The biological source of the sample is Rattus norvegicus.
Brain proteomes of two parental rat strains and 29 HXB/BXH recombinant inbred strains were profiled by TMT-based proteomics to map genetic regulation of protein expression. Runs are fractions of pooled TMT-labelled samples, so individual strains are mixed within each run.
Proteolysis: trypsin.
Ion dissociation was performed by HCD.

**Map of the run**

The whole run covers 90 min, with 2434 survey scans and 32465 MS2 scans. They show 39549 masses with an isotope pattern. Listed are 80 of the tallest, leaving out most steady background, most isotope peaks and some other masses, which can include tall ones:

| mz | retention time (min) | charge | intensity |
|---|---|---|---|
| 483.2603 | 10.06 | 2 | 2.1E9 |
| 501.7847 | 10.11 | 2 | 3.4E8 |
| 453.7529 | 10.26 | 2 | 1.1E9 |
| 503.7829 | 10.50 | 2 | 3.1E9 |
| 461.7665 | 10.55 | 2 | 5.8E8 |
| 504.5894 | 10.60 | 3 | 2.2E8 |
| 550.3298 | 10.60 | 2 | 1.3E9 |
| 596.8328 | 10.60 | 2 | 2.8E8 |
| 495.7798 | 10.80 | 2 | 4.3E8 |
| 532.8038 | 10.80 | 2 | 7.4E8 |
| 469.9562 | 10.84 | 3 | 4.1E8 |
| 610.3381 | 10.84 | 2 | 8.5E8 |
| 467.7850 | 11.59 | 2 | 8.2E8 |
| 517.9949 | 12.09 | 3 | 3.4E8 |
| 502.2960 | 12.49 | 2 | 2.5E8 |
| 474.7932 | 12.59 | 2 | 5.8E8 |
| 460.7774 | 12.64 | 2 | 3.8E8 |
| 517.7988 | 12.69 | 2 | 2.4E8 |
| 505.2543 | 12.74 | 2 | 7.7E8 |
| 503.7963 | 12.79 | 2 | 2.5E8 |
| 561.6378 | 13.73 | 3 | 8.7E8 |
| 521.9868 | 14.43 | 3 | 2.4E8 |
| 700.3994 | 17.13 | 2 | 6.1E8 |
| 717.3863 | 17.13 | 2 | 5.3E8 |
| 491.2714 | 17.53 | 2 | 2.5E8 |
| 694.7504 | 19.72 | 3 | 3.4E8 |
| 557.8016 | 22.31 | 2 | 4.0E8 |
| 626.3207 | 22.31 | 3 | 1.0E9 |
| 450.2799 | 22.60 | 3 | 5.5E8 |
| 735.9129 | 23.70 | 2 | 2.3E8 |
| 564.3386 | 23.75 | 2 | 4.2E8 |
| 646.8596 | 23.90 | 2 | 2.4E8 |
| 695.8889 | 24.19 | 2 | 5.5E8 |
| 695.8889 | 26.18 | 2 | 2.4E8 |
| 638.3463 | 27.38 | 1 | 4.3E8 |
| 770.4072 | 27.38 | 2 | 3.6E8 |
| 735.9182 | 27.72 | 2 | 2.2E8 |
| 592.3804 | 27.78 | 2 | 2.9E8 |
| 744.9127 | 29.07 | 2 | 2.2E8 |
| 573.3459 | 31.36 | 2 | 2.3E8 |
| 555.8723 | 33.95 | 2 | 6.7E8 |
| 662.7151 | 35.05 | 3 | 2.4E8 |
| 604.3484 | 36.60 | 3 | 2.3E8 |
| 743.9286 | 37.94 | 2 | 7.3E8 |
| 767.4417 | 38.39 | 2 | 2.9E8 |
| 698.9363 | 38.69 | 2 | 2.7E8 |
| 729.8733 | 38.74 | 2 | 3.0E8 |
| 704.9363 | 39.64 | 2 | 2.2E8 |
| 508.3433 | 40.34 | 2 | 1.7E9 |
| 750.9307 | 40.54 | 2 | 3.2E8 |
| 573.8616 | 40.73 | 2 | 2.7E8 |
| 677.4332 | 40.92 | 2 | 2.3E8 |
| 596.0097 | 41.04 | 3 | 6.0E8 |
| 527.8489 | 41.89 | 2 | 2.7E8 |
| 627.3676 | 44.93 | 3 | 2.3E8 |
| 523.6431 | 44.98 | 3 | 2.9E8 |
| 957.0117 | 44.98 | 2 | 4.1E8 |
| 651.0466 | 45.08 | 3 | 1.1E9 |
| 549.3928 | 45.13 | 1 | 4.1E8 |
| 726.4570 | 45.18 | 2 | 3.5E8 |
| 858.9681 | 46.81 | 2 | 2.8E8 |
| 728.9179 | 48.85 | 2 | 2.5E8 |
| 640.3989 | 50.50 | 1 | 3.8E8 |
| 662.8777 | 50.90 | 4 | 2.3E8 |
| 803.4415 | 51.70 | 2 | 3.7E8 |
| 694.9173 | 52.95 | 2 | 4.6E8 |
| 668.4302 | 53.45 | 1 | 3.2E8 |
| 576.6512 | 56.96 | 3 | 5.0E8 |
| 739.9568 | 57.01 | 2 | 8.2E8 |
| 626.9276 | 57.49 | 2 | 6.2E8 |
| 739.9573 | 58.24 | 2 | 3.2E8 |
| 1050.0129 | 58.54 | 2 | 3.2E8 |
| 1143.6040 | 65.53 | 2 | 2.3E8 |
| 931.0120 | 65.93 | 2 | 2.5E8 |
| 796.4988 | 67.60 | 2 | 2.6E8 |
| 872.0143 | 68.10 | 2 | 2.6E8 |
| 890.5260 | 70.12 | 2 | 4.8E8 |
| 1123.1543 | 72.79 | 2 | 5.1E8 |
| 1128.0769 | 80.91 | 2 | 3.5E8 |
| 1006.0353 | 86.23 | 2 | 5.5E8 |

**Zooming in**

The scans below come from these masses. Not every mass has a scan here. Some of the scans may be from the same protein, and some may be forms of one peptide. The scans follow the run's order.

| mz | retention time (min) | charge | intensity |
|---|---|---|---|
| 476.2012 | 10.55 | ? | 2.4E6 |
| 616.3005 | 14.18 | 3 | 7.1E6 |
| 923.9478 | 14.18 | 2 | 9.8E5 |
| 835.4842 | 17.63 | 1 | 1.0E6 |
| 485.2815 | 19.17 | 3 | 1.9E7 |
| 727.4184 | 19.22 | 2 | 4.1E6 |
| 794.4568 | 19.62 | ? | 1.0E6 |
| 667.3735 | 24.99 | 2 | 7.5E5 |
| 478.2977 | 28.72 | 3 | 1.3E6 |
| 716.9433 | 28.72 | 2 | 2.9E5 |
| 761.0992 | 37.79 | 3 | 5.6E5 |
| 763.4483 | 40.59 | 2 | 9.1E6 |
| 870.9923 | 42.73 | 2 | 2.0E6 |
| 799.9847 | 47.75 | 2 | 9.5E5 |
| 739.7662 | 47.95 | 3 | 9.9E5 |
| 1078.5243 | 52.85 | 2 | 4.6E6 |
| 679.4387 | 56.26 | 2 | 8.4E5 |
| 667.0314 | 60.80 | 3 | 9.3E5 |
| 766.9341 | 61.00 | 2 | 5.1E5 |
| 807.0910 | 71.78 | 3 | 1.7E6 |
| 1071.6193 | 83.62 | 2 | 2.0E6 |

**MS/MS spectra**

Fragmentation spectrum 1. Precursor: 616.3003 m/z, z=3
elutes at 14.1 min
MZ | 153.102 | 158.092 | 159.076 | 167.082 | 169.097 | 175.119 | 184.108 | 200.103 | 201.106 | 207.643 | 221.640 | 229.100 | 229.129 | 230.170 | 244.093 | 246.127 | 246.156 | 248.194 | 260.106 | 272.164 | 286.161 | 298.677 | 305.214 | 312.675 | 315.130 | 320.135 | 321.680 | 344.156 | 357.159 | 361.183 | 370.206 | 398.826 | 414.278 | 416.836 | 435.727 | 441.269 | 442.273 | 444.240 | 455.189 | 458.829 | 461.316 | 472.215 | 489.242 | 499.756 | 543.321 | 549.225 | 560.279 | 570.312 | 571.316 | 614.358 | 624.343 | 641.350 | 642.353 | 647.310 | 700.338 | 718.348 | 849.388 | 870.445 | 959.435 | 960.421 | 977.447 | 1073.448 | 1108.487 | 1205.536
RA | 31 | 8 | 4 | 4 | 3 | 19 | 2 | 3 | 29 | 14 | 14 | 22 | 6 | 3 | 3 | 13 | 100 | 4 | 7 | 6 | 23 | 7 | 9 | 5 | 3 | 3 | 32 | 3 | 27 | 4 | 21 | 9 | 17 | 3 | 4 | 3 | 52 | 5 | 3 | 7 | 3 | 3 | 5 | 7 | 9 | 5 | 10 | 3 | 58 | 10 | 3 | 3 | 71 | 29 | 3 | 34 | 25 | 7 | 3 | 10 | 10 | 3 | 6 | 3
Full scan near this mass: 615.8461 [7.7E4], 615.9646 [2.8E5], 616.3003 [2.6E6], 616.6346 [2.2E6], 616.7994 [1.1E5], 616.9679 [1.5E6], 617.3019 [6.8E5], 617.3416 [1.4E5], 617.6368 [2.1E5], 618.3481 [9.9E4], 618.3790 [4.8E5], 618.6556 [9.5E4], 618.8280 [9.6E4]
Peptide matches:
1. (+304.21)-HEAPMQMASAQDAR 99%
From: Ras-related protein Rab-3C (Rab3c, P62824)
Assigned peaks: 175.119 [y1]; 246.156 [y2]; 361.183 [y3]; 489.242 [y4]; 560.279 [y5]; 647.310 [y6]; 718.348 [y7]; 849.388 [y8]; 977.447 [y9]; 1108.487 [y10]; 1205.536 [y11]; 442.273 [b1]; 221.640 [b1++]; 571.316 [b2]; 286.161 [b2++]; 642.353 [b3]; 321.680 [b3++]; 370.206 [b4++]; 870.445 [b5]; 435.727 [b5++]; 499.756 [b6++]; 158.092 [y1-NH3]; 229.129 [y2-NH3]; 344.156 [y3-NH3]; 472.215 [y4-NH3]; 700.338 [y7-H2O]; 959.435 [y9-H2O]; 960.421 [y9-NH3]; 624.343 [b3-H2O]; 312.675 [b3-H2O++]; 414.278 [a1]; 543.321 [a2]; 614.358 [a3]; 159.076 [AS internal]; 169.097 [AP internal]; 200.103 [AQ internal]; 201.106 [PM-CO internal]; 229.100 [PM internal]; 244.093 [QD internal]; 260.106 [MQ internal]; 315.130 [AQD internal]; 357.159 [PMQ internal]; 305.214 [intact tag]

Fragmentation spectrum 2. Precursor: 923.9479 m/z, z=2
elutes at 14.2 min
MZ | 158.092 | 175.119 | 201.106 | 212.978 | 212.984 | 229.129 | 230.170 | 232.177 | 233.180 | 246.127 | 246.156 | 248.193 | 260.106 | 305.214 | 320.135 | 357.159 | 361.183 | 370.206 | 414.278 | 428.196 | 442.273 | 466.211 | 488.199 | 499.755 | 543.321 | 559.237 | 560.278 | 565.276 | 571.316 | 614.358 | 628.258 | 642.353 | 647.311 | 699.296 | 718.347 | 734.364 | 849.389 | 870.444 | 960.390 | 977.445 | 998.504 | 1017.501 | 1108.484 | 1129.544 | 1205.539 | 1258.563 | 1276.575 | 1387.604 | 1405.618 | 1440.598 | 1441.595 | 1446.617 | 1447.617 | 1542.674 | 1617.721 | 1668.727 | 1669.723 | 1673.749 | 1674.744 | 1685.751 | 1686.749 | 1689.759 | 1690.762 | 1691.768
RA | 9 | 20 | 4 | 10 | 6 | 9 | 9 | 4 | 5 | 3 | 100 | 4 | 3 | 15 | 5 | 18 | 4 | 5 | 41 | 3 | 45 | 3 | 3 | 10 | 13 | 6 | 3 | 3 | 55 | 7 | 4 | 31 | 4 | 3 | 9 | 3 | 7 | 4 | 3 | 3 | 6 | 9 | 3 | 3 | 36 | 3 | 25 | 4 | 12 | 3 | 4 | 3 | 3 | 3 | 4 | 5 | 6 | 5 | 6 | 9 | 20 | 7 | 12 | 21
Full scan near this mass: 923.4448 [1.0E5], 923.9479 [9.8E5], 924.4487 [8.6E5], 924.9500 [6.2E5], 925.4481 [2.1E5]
Same neutral mass as scan 1, in a different charge state and at about the same time. Shared peaks include scan 1's y3, y5, y6, y7, y8, y9, y10 and y11.
Peptide matches:
1. (+304.21)-HEAPMQMASAQDAR 99%
From: Ras-related protein Rab-3C (Rab3c, P62824)
Assigned peaks: 175.119 [y1]; 246.156 [y2]; 361.183 [y3]; 560.278 [y5]; 647.311 [y6]; 718.347 [y7]; 849.389 [y8]; 977.445 [y9]; 1108.484 [y10]; 1205.539 [y11]; 1276.575 [y12]; 1405.618 [y13]; 442.273 [b1]; 571.316 [b2]; 642.353 [b3]; 870.444 [b5]; 998.504 [b6]; 1129.544 [b7]; 565.276 [b7++]; 158.092 [y1-NH3]; 229.129 [y2-NH3]; 1258.563 [y12-H2O]; 1387.604 [y13-H2O]; 414.278 [a1]; 543.321 [a2]; 614.358 [a3]; 260.106 [MQ internal]; 357.159 [PMQ internal]; 428.196 [APMQ internal]; 488.199 [PMQM internal]; 559.237 [PMQMA internal]; 305.214 [intact tag]

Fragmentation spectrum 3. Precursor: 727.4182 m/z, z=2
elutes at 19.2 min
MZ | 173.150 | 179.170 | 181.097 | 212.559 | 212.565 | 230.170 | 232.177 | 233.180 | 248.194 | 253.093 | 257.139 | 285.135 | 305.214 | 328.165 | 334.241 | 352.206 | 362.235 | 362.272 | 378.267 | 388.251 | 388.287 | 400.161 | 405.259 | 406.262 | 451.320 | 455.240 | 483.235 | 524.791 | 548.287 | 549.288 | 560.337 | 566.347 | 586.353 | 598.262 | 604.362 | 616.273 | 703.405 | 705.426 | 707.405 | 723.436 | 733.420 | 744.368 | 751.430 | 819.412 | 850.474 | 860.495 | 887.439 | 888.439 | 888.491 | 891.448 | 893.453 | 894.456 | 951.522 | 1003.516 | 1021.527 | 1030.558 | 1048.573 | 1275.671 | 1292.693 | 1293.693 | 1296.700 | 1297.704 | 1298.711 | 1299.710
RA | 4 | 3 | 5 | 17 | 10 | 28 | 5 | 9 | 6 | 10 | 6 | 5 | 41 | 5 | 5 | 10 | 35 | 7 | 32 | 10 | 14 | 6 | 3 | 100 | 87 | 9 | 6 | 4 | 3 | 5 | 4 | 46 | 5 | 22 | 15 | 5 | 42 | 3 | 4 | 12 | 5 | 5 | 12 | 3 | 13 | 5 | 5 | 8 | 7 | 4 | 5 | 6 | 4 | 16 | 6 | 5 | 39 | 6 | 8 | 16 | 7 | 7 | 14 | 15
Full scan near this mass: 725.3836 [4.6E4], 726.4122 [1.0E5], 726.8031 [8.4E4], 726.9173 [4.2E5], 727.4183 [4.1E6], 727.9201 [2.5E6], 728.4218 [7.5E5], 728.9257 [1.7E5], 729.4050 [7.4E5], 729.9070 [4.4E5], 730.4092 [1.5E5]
Peptide matches:
1. (+304.21)-TPTFHDK(+304.21) 99%
From: Cytochrome c oxidase subunit 7B, mitochondrial (Cox7b, P80431)
Assigned peaks: 451.320 [y1]; 566.347 [y2]; 703.405 [y3]; 850.474 [y4]; 951.522 [y5]; 1048.573 [y6]; 524.791 [y6++]; 406.262 [b1]; 604.362 [b3]; 751.430 [b4]; 888.491 [b5]; 1003.516 [b6]; 1030.558 [y6-H2O]; 586.353 [b3-H2O]; 733.420 [b4-H2O]; 378.267 [a1]; 723.436 [a4]; 860.495 [a5]; 253.093 [HD internal]; 257.139 [FH-CO internal]; 285.135 [FH internal]; 400.161 [FHD internal]; 483.235 [PTFH internal]; 598.262 [PTFHD internal]; 305.214 [intact tag]

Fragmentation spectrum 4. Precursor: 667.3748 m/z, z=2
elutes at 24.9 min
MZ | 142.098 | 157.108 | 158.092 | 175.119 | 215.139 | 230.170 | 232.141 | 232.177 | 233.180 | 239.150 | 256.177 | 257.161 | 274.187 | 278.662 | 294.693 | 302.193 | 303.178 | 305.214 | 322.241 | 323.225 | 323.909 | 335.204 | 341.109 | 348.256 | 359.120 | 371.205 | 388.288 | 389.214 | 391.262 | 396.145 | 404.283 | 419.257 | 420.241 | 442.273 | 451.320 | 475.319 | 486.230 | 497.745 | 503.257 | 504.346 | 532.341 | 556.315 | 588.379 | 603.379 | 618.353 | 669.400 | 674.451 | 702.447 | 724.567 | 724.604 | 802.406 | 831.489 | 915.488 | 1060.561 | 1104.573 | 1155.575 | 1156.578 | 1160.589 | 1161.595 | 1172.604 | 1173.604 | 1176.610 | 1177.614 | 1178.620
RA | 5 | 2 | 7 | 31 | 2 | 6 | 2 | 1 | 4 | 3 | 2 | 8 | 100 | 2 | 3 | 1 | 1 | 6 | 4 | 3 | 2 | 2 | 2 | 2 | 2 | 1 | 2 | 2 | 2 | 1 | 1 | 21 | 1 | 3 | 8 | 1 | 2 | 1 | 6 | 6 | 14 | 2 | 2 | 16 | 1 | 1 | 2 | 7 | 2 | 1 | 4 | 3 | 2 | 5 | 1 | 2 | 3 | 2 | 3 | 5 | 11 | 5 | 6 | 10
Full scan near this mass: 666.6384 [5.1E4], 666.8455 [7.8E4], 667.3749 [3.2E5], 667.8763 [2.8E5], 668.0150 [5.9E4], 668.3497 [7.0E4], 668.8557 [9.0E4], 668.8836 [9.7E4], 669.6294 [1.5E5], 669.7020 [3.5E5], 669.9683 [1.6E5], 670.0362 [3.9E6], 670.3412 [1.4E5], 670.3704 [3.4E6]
Peptide matches:
1. (+304.21)-NIAVENDVR 99%
From: Ashwin (Q5RJT0)
Assigned peaks: 175.119 [y1]; 274.187 [y2]; 389.214 [y3]; 503.257 [y4]; 802.406 [y7]; 915.488 [y8]; 419.257 [b1]; 532.341 [b2]; 603.379 [b3]; 702.447 [b4]; 831.489 [b5]; 1060.561 [b7]; 157.108 [y1-H2O]; 158.092 [y1-NH3]; 256.177 [y2-H2O]; 257.161 [y2-NH3]; 371.205 [y3-H2O]; 486.230 [y4-NH3]; 391.262 [a1]; 504.346 [a2]; 674.451 [a4]; 341.109 [END-H2O internal]; 359.120 [END internal]; 305.214 [intact tag]

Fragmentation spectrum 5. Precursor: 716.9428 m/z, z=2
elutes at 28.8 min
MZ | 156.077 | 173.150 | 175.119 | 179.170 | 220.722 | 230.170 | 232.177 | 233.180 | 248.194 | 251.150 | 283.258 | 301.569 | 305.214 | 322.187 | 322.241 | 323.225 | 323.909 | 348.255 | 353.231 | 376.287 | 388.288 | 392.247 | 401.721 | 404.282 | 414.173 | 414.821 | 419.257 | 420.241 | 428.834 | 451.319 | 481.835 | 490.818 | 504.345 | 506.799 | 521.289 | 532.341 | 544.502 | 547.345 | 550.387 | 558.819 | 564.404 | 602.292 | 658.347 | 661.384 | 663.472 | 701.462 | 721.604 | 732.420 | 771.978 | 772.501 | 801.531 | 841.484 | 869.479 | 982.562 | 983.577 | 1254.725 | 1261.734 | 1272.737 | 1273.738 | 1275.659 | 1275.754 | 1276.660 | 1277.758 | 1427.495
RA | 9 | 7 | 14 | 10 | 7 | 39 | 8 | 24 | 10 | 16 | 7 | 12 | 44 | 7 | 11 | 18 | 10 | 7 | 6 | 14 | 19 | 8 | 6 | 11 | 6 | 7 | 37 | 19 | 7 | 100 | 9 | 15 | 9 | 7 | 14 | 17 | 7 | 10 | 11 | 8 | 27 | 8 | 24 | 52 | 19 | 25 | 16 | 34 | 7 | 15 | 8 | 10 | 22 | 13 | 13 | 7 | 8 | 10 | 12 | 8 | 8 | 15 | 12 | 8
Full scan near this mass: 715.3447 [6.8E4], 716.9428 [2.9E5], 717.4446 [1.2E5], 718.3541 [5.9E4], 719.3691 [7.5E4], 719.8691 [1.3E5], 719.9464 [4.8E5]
Peptide matches:
1. (+304.21)-NLEAHLK(+304.21) 99%
From: TNF receptor associated factor 7 (Traf7, A0A8I6AMJ5)
Assigned peaks: 451.319 [y1]; 564.404 [y2]; 701.462 [y3]; 772.501 [y4]; 419.257 [b1]; 532.341 [b2]; 661.384 [b3]; 732.420 [b4]; 869.479 [b5]; 982.562 [b6]; 504.345 [a2]; 841.484 [a5]; 322.187 [AHL internal]; 305.214 [intact tag]

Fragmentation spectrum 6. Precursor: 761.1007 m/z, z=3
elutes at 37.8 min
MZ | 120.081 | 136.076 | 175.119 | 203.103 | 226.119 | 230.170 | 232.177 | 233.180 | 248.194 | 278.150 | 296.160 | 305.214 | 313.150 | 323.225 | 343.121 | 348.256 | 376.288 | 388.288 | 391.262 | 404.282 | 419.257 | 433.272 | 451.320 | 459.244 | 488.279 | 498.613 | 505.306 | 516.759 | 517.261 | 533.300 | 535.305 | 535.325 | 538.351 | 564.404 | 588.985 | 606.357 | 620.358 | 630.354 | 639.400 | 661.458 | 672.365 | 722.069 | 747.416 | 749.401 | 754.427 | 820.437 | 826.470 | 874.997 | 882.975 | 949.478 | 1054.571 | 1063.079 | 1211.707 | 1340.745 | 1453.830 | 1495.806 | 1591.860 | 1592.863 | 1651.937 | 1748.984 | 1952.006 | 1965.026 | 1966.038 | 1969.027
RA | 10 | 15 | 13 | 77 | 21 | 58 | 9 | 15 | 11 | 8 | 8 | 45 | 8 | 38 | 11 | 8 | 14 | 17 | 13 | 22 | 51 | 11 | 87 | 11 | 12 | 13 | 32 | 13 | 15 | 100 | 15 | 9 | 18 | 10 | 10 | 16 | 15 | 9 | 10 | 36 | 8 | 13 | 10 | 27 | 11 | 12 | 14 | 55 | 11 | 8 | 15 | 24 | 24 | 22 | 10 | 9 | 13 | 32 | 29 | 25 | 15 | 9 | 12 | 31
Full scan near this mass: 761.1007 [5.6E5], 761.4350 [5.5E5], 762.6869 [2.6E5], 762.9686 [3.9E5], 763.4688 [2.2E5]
Peptide matches:
1. (+304.21)-NNPPTLEGSYSRPLK(+304.21) 99%
From: Serine/threonine-protein kinase 24 (Stk24, B0LT89)
Assigned peaks: 451.320 [y1]; 564.404 [y2]; 661.458 [y3]; 1211.707 [y8]; 606.357 [y8++]; 1340.745 [y9]; 1453.830 [y10]; 1651.937 [y12]; 826.470 [y12++]; 1748.984 [y13]; 874.997 [y13++]; 419.257 [b1]; 533.300 [b2]; 630.354 [b3]; 391.262 [a1]; 505.306 [a2]; 278.150 [PPT-H2O internal]; 296.160 [PPT internal]; 136.076 [Y immonium]; 305.214 [intact tag]

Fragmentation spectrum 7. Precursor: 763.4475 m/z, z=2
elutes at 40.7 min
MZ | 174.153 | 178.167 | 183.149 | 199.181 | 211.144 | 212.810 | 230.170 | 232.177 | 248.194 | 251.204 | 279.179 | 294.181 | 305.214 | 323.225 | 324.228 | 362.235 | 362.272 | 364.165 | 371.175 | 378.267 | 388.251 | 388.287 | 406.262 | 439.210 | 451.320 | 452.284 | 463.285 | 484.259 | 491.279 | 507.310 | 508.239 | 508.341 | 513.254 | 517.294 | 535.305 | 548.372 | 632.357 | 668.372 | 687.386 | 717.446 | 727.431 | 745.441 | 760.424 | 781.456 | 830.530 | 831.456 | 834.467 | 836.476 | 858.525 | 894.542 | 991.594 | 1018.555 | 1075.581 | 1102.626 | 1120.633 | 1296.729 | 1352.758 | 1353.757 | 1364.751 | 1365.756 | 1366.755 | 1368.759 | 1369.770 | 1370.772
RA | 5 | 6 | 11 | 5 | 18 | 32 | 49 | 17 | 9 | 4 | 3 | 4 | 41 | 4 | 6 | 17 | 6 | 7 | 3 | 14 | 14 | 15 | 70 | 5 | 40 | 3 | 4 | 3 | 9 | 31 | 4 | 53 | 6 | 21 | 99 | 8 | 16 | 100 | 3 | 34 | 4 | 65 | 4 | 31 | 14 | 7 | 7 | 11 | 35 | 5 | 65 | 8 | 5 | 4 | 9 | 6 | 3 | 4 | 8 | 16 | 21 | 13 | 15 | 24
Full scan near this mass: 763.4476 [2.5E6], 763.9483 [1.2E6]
Peptide matches:
1. (+304.21)-TEPLIC(+57.02)GK(+304.21) 99%
From: G protein-regulated inducer of neurite outgrowth 1 (Gprin1, A0A8I6AJM0)
Assigned peaks: 451.320 [y1]; 508.341 [y2]; 668.372 [y3]; 781.456 [y4]; 894.542 [y5]; 991.594 [y6]; 1120.633 [y7]; 406.262 [b1]; 535.305 [b2]; 632.357 [b3]; 745.441 [b4]; 858.525 [b5]; 1018.555 [b6]; 1075.581 [b7]; 1102.626 [y7-H2O]; 517.294 [b2-H2O]; 727.431 [b4-H2O]; 378.267 [a1]; 507.310 [a2]; 717.446 [a4]; 830.530 [a5]; 183.149 [PL-CO internal]; 211.144 [PL internal]; 324.228 [PLI internal]; 484.259 [PLIC(+57.02) internal]; 305.214 [intact tag]

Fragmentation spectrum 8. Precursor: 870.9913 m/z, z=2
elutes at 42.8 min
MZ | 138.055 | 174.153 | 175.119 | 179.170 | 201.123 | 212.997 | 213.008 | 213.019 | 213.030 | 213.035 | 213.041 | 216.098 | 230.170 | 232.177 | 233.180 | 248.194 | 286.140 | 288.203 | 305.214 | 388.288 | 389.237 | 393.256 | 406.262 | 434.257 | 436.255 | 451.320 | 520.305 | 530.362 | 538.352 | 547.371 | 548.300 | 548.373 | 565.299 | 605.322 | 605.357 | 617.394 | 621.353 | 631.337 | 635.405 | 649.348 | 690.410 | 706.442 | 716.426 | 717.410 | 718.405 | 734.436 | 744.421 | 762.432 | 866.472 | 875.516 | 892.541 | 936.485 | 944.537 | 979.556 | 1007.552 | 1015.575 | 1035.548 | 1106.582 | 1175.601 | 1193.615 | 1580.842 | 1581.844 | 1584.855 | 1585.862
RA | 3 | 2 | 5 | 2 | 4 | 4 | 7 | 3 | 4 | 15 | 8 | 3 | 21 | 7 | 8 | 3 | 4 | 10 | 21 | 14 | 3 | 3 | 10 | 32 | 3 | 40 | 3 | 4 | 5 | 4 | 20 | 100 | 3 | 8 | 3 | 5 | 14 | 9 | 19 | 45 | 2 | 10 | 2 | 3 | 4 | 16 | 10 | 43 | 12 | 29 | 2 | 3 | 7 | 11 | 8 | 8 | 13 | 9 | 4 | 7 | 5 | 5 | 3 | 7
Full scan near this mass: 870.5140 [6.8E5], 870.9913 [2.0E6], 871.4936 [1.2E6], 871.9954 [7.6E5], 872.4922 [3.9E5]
Peptide matches:
1. (+304.21)-ENTILC(+57.02)ASPK(+304.21) 99%
From: Leucine-rich repeat transmembrane neuronal protein 3 (Lrrtm3, D3ZAL8)
Assigned peaks: 451.320 [y1]; 548.373 [y2]; 635.405 [y3]; 706.442 [y4]; 866.472 [y5]; 979.556 [y6]; 434.257 [b1]; 548.300 [b2]; 649.348 [b3]; 762.432 [b4]; 875.516 [b5]; 1035.548 [b6]; 1106.582 [b7]; 1193.615 [b8]; 530.362 [y2-H2O]; 617.394 [y3-H2O]; 631.337 [b3-H2O]; 744.421 [b4-H2O]; 1175.601 [b8-H2O]; 406.262 [a1]; 520.305 [a2]; 621.353 [a3]; 734.436 [a4]; 1007.552 [a6]; 216.098 [NT internal]; 305.214 [intact tag]

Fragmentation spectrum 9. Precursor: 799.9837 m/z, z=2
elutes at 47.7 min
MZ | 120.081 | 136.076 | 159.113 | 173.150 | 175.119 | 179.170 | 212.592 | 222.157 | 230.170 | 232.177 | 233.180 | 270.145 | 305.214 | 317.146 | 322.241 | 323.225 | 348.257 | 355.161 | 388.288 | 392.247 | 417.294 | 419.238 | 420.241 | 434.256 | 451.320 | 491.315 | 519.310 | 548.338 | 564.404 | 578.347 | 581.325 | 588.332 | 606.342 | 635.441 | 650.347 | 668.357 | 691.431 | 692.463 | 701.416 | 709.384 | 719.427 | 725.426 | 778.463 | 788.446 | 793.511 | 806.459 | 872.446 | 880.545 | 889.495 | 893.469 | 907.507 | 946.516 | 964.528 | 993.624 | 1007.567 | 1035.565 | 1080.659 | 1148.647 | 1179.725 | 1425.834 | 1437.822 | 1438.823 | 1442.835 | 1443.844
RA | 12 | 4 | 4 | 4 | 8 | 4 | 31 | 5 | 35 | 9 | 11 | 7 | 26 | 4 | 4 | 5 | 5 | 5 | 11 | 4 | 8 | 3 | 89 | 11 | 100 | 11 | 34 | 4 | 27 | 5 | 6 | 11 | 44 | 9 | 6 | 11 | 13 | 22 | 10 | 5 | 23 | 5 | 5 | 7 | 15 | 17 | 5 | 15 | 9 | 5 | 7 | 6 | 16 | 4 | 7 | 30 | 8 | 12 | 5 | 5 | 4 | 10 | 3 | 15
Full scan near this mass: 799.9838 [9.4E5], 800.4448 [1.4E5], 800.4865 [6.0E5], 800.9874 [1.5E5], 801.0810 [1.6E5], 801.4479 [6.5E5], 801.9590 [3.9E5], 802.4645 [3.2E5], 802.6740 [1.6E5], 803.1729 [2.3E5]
Peptide matches:
1. (+304.21)-DVSLSTGAIK(+304.21) 99%
From: Protein cordon-bleu (Cobl, D3ZUI5)
Assigned peaks: 451.320 [y1]; 564.404 [y2]; 635.441 [y3]; 692.463 [y4]; 793.511 [y5]; 880.545 [y6]; 993.624 [y7]; 1080.659 [y8]; 1179.725 [y9]; 420.241 [b1]; 519.310 [b2]; 606.342 [b3]; 719.427 [b4]; 806.459 [b5]; 907.507 [b6]; 964.528 [b7]; 1035.565 [b8]; 1148.647 [b9]; 588.332 [b3-H2O]; 701.416 [b4-H2O]; 788.446 [b5-H2O]; 889.495 [b6-H2O]; 946.516 [b7-H2O]; 392.247 [a1]; 491.315 [a2]; 578.347 [a3]; 691.431 [a4]; 778.463 [a5]; 1007.567 [a8]; 317.146 [STGA internal]; 305.214 [intact tag]

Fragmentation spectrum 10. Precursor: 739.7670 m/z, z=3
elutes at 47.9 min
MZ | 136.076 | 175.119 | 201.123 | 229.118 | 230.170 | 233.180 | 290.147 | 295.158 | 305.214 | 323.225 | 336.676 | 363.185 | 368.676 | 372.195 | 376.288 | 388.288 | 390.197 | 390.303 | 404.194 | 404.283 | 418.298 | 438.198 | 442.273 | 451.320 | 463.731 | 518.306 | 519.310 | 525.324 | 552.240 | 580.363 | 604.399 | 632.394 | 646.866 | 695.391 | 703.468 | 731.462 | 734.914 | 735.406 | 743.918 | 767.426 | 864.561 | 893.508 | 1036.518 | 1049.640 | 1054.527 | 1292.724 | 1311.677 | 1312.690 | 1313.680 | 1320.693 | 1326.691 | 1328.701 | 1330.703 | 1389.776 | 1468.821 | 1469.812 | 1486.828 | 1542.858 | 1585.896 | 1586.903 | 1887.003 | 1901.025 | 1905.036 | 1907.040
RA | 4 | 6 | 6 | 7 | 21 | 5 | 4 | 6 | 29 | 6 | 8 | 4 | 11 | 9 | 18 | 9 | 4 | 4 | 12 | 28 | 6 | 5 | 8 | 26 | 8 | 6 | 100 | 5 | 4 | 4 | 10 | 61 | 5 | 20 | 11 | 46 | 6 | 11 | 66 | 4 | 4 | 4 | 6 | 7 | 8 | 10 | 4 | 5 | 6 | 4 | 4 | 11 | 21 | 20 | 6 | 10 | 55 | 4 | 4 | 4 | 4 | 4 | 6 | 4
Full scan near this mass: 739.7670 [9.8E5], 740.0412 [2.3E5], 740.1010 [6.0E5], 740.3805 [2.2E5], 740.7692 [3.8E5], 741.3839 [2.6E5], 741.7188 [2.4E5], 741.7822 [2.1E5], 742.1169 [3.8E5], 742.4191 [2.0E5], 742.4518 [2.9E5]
Peptide matches:
1. (+304.21)-VDIVPPGGENAGSLRK(+304.21) 99%
From: G protein-regulated inducer of neurite outgrowth 1 (Gprin1, A0A8I6AJM0)
Assigned peaks: 451.320 [y1]; 864.561 [y5]; 1049.640 [y7]; 525.324 [y7++]; 1292.724 [y10]; 646.866 [y10++]; 1389.776 [y11]; 695.391 [y11++]; 1486.828 [y12]; 743.918 [y12++]; 1585.896 [y13]; 404.283 [b1]; 519.310 [b2]; 632.394 [b3]; 731.462 [b4]; 1468.821 [y12-H2O]; 1469.812 [y12-NH3]; 734.914 [y12-H2O++]; 735.406 [y12-NH3++]; 376.288 [a1]; 604.399 [a3]; 703.468 [a4]; 201.123 [SL internal]; 229.118 [DI internal]; 438.198 [PPGGE internal]; 552.240 [PPGGEN internal]; 305.214 [intact tag]; 1586.903 [y13 13C]

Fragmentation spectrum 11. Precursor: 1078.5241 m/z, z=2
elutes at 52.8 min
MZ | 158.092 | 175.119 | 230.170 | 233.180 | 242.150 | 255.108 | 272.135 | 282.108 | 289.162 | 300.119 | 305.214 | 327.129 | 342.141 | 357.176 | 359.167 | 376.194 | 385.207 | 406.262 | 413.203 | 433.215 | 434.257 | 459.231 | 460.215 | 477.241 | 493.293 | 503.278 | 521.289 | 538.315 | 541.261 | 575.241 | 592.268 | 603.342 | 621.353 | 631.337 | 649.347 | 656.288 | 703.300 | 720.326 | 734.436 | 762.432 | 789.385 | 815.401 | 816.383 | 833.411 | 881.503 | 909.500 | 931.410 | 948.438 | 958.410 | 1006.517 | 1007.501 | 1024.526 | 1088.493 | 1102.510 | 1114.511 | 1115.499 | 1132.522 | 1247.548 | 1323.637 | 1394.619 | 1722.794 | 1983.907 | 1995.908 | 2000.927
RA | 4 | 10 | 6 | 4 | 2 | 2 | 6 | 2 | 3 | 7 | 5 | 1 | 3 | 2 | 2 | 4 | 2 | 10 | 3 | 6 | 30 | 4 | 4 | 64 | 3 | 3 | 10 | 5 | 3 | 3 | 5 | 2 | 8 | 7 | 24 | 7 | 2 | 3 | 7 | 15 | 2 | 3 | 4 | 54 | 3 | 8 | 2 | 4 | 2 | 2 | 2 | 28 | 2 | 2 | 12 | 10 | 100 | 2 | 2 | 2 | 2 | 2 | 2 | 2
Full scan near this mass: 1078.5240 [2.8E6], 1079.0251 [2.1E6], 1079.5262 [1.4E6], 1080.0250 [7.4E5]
Peptide matches:
1. (+304.21)-ESQLFDPSDLQDTSNR 99%
From: LIM and calponin homology domains 1 (Limch1, A0A8I5XVC5)
Assigned peaks: 175.119 [y1]; 289.162 [y2]; 376.194 [y3]; 477.241 [y4]; 592.268 [y5]; 720.326 [y6]; 833.411 [y7]; 948.438 [y8]; 1132.522 [y10]; 1247.548 [y11]; 1394.619 [y12]; 1722.794 [y15]; 434.257 [b1]; 521.289 [b2]; 649.347 [b3]; 762.432 [b4]; 909.500 [b5]; 1024.526 [b6]; 1323.637 [b9]; 158.092 [y1-NH3]; 272.135 [y2-NH3]; 359.167 [y3-NH3]; 459.231 [y4-H2O]; 460.215 [y4-NH3]; 575.241 [y5-NH3]; 703.300 [y6-NH3]; 815.401 [y7-H2O]; 816.383 [y7-NH3]; 931.410 [y8-NH3]; 1114.511 [y10-H2O]; 1115.499 [y10-NH3]; 503.278 [b2-H2O]; 631.337 [b3-H2O]; 1006.517 [b6-H2O]; 1007.501 [b6-NH3]; 406.262 [a1]; 493.293 [a2]; 621.353 [a3]; 734.436 [a4]; 881.503 [a5]; 242.150 [QL internal]; 282.108 [DPS-H2O internal]; 300.119 [DPS internal]; 357.176 [DLQ internal]; 413.203 [PSDL internal]; 541.261 [PSDLQ internal]; 656.288 [PSDLQD internal]; 305.214 [intact tag]

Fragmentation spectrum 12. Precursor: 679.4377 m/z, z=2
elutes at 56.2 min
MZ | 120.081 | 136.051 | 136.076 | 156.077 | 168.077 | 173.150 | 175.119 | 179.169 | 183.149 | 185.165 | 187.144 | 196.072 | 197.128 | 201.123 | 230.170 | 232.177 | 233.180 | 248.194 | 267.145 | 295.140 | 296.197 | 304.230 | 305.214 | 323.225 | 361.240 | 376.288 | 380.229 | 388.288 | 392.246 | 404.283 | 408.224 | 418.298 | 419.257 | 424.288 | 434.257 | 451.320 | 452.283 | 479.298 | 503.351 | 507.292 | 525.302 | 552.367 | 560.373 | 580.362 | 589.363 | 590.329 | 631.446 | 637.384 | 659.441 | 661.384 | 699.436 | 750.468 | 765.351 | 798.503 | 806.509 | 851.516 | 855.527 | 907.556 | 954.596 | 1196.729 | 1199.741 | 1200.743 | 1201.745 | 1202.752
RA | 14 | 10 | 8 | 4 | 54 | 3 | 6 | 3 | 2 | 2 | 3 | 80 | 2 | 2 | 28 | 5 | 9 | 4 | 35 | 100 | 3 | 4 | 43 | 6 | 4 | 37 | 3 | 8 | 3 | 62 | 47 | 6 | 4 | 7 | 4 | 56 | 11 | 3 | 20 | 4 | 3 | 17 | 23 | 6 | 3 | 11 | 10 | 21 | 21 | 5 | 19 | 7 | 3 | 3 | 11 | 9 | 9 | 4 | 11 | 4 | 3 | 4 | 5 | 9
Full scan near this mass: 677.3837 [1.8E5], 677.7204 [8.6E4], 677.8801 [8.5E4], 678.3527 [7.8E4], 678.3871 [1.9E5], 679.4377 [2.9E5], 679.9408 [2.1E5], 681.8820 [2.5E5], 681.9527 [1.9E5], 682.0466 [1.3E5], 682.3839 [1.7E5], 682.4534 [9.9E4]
Peptide matches:
1. (+304.21)-VVGVFTK(+304.21) 99%
From: P-type phospholipid transporter (Abcb1a, A0A9K3Y745)
Assigned peaks: 451.320 [y1]; 552.367 [y2]; 699.436 [y3]; 798.503 [y4]; 855.527 [y5]; 954.596 [y6]; 404.283 [b1]; 503.351 [b2]; 560.373 [b3]; 659.441 [b4]; 806.509 [b5]; 907.556 [b6]; 419.257 [y5-H2O++]; 376.288 [a1]; 631.446 [a4]; 120.081 [F immonium]; 305.214 [intact tag]

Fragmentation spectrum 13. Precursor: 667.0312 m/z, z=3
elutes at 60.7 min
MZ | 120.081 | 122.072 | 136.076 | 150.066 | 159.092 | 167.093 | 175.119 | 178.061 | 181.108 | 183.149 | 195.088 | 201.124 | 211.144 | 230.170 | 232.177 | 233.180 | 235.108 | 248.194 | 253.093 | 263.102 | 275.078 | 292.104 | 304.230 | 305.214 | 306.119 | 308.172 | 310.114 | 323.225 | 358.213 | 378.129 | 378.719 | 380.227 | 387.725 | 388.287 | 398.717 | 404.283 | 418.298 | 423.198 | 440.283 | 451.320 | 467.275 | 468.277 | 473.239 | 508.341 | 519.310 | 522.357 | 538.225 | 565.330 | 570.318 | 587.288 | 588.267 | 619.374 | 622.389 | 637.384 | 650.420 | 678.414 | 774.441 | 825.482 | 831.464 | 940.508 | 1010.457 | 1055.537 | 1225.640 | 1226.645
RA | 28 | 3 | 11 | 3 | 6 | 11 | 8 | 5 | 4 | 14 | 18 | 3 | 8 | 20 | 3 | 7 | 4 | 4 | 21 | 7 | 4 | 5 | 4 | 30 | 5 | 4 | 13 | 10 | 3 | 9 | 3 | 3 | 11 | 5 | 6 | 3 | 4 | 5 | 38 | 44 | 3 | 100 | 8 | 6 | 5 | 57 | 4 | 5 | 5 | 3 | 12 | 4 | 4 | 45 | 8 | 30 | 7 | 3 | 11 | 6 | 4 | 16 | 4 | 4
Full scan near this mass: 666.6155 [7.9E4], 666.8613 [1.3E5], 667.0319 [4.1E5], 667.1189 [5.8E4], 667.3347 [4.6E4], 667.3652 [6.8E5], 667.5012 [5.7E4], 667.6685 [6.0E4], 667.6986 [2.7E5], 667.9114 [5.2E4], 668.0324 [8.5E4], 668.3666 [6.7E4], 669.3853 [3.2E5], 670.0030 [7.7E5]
Peptide matches:
1. (+304.21)-YPIFDDLGHDAK(+304.21) 99%
From: Neuronal tyrosine-phosphorylated phosphoinositide-3-kinase adaptor 2 (Nyap2, A0A8I5ZK71)
Assigned peaks: 451.320 [y1]; 522.357 [y2]; 637.384 [y3]; 774.441 [y4]; 387.725 [y4++]; 831.464 [y5]; 468.277 [b1]; 565.330 [b2]; 678.414 [b3]; 825.482 [b4]; 940.508 [b5]; 1055.537 [b6]; 1225.640 [b8]; 619.374 [y3-H2O]; 378.719 [y4-H2O++]; 440.283 [a1]; 650.420 [a3]; 167.093 [GH-CO internal]; 183.149 [PI-CO internal]; 195.088 [GH internal]; 211.144 [PI internal]; 235.108 [FD-CO internal]; 253.093 [HD internal]; 263.102 [FD internal]; 308.172 [LGH internal]; 310.114 [GHD internal]; 358.213 [PIF internal]; 378.129 [FDD internal]; 423.198 [DLGH internal]; 473.239 [PIFD internal]; 588.267 [PIFDD internal]; 120.081 [F immonium]; 136.076 [Y immonium]; 305.214 [intact tag]; 1226.645 [b8 13C]

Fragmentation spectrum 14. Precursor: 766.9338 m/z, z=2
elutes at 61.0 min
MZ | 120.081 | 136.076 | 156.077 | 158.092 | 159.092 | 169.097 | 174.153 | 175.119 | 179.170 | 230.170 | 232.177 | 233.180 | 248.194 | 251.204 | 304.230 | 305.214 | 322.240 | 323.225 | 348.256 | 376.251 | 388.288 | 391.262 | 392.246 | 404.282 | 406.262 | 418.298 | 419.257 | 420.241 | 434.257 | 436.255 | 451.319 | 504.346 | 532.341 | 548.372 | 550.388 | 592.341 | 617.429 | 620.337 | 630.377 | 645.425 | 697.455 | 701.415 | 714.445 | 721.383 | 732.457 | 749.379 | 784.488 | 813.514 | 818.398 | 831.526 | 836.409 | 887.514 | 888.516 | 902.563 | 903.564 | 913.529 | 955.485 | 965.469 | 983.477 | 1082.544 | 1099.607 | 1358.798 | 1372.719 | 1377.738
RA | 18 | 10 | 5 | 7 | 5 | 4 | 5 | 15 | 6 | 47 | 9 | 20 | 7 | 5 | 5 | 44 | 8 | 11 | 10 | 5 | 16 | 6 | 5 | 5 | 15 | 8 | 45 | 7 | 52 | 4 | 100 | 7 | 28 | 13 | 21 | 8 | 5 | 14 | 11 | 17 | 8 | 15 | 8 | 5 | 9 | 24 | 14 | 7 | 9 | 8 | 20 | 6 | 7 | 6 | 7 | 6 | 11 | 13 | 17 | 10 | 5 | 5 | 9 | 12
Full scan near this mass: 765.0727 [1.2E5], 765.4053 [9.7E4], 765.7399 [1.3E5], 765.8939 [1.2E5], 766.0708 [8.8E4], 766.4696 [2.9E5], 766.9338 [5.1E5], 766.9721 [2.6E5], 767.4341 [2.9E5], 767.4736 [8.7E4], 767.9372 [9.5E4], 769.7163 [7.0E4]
Peptide matches:
1. (+304.21)-EWESFVK(+304.21) 99%
From: Ubiquitin carboxyl-terminal hydrolase (Usp33, F1LPJ7)
Assigned peaks: 451.319 [y1]; 550.388 [y2]; 697.455 [y3]; 784.488 [y4]; 913.529 [y5]; 1099.607 [y6]; 434.257 [b1]; 620.337 [b2]; 749.379 [b3]; 836.409 [b4]; 983.477 [b5]; 1082.544 [b6]; 818.398 [b4-H2O]; 965.469 [b5-H2O]; 406.262 [a1]; 592.341 [a2]; 721.383 [a3]; 955.485 [a5]; 120.081 [F immonium]; 159.092 [W immonium]; 305.214 [intact tag]

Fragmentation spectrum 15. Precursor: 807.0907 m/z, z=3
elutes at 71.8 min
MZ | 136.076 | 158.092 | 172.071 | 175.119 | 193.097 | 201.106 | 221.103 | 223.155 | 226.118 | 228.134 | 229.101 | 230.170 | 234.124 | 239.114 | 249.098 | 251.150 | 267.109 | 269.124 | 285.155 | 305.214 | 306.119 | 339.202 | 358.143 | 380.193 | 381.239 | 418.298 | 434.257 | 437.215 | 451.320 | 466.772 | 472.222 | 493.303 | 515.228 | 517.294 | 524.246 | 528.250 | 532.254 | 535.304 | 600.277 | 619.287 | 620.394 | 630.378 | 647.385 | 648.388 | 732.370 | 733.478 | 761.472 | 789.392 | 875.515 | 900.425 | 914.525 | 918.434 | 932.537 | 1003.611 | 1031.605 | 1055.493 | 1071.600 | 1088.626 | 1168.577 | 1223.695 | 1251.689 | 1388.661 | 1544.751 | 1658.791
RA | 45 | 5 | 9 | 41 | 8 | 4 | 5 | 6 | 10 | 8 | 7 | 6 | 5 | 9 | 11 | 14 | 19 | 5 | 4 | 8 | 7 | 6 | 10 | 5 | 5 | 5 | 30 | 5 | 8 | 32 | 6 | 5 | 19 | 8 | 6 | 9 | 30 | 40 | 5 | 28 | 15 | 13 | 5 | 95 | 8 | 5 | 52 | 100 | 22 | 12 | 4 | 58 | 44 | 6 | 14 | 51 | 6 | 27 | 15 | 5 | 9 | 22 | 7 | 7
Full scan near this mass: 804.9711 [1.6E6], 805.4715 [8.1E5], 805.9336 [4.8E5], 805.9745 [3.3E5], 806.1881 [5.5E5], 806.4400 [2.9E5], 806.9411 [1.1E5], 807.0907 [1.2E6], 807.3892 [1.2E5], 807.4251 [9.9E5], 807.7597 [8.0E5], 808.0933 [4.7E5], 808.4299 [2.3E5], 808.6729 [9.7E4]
Peptide matches:
1. (+304.21)-ETLLNGVGYLHEGLSPMER 99%
From: U5 small nuclear ribonucleoprotein 200 kDa helicase (Snrnp200, F1LNJ2)
Assigned peaks: 175.119 [y1]; 532.254 [y4]; 619.287 [y5]; 732.370 [y6]; 789.392 [y7]; 918.434 [y8]; 1055.493 [y9]; 528.250 [y9++]; 1168.577 [y10]; 1388.661 [y12]; 1544.751 [y14]; 1658.791 [y15]; 434.257 [b1]; 535.304 [b2]; 648.388 [b3]; 761.472 [b4]; 875.515 [b5]; 932.537 [b6]; 1031.605 [b7]; 1088.626 [b8]; 1251.689 [b9]; 158.092 [y1-NH3]; 515.228 [y4-NH3]; 900.425 [y8-H2O]; 517.294 [b2-H2O]; 630.378 [b3-H2O]; 914.525 [b6-H2O]; 1071.600 [b8-NH3]; 620.394 [a3]; 733.478 [a4]; 1003.611 [a7]; 1223.695 [a9]; 172.071 [NG internal]; 201.106 [PM-CO internal]; 223.155 [LH-CO internal]; 228.134 [LN internal]; 229.101 [PM internal]; 239.114 [HE-CO internal]; 249.098 [HE-H2O internal]; 251.150 [LH internal]; 267.109 [HE internal]; 285.155 [LNG internal]; 358.143 [PME internal]; 380.193 [LHE internal]; 437.215 [LHEG internal]; 136.076 [Y immonium]; 305.214 [intact tag]

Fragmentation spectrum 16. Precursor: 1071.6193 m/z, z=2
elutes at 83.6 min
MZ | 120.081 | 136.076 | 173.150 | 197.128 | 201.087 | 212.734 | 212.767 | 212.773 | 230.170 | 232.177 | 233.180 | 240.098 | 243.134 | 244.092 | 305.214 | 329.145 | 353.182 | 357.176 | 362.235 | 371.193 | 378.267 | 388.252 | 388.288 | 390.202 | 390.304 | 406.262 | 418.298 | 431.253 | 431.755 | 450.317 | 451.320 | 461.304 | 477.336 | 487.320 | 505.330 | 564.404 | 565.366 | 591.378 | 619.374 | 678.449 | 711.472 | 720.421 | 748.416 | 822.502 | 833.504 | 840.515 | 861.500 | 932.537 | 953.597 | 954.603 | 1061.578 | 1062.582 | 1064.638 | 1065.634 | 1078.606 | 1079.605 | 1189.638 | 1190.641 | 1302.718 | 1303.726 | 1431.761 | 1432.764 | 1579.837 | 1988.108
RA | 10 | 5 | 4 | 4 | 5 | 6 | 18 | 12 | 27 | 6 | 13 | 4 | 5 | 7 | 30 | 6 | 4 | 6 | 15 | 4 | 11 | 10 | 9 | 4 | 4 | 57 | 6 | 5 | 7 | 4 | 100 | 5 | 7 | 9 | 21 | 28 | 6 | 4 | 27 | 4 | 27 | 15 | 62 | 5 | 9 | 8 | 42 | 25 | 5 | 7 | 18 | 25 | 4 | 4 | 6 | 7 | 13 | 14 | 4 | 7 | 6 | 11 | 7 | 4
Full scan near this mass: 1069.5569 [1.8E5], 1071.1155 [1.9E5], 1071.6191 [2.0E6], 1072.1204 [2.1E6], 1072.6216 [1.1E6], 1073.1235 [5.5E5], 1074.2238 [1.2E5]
Peptide matches:
1. (+304.21)-TVNELAEQLEFIK(+304.21) 99%
From: Laminin subunit beta-1 (Lamb1, A0A8I5ZQ25)
Assigned peaks: 451.320 [y1]; 564.404 [y2]; 711.472 [y3]; 840.515 [y4]; 953.597 [y5]; 406.262 [b1]; 505.330 [b2]; 619.374 [b3]; 748.416 [b4]; 861.500 [b5]; 932.537 [b6]; 1061.578 [b7]; 1189.638 [b8]; 1302.718 [b9]; 1431.761 [b10]; 822.502 [y4-H2O]; 1064.638 [y6-NH3]; 487.320 [b2-H2O]; 378.267 [a1]; 477.336 [a2]; 591.378 [a3]; 720.421 [a4]; 833.504 [a5]; 201.087 [AE internal]; 243.134 [EL internal]; 244.092 [NE internal]; 329.145 [AEQ internal]; 353.182 [EQL-H2O internal]; 357.176 [NEL internal]; 371.193 [EQL internal]; 390.202 [LEF internal]; 120.081 [F immonium]; 305.214 [intact tag]; 1065.634 [y6-NH3 13C]; 1190.641 [b8 13C]

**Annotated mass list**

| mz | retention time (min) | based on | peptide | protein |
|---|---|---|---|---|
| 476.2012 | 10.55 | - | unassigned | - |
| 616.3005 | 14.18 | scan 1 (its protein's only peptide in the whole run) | (+304.21)-HEAPMQMASAQDAR | Rab3c (rests on one peptide) |
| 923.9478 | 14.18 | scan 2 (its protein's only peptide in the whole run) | (+304.21)-HEAPMQMASAQDAR | Rab3c (rests on one peptide) |
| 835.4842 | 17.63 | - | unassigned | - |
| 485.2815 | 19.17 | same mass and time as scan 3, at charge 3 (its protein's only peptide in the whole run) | (+304.21)-TPTFHDK(+304.21) | Cox7b (rests on one peptide) |
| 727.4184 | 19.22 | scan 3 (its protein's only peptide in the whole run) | (+304.21)-TPTFHDK(+304.21) | Cox7b (rests on one peptide) |
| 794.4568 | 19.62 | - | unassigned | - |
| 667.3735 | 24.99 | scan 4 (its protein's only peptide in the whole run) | (+304.21)-NIAVENDVR | Ashwin (Q5RJT0) (rests on one peptide) |
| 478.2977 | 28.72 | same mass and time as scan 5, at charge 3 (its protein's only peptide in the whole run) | (+304.21)-NLEAHLK(+304.21) | Traf7 (rests on one peptide) |
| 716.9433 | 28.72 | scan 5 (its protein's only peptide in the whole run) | (+304.21)-NLEAHLK(+304.21) | Traf7 (rests on one peptide) |
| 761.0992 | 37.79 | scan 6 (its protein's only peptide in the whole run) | (+304.21)-NNPPTLEGSYSRPLK(+304.21) | Stk24 (rests on one peptide) |
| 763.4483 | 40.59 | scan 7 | (+304.21)-TEPLIC(+57.02)GK(+304.21) | Gprin1 |
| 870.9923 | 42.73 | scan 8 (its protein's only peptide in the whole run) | (+304.21)-ENTILC(+57.02)ASPK(+304.21) | Lrrtm3 (rests on one peptide) |
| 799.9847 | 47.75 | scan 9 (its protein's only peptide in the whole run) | (+304.21)-DVSLSTGAIK(+304.21) | Cobl (rests on one peptide) |
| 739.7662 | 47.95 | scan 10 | (+304.21)-VDIVPPGGENAGSLRK(+304.21) | Gprin1 |
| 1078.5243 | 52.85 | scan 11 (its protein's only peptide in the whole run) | (+304.21)-ESQLFDPSDLQDTSNR | Limch1 (rests on one peptide) |
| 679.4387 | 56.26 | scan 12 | (+304.21)-VVGVFTK(+304.21) | Abcb1a |
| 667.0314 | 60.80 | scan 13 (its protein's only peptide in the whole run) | (+304.21)-YPIFDDLGHDAK(+304.21) | Nyap2 (rests on one peptide) |
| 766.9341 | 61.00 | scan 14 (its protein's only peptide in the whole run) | (+304.21)-EWESFVK(+304.21) | Usp33 (rests on one peptide) |
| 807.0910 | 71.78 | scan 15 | (+304.21)-ETLLNGVGYLHEGLSPMER | Snrnp200 |
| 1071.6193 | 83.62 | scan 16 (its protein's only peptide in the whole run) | (+304.21)-TVNELAEQLEFIK(+304.21) | Lamb1 (rests on one peptide) |

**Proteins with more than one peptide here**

- Scans 7 and 10: 2 peptides of G protein-regulated inducer of neurite outgrowth 1 (Gprin1, A0A8I6AJM0). These scans cover residues 132-139 and 172-187 of its 914 residues.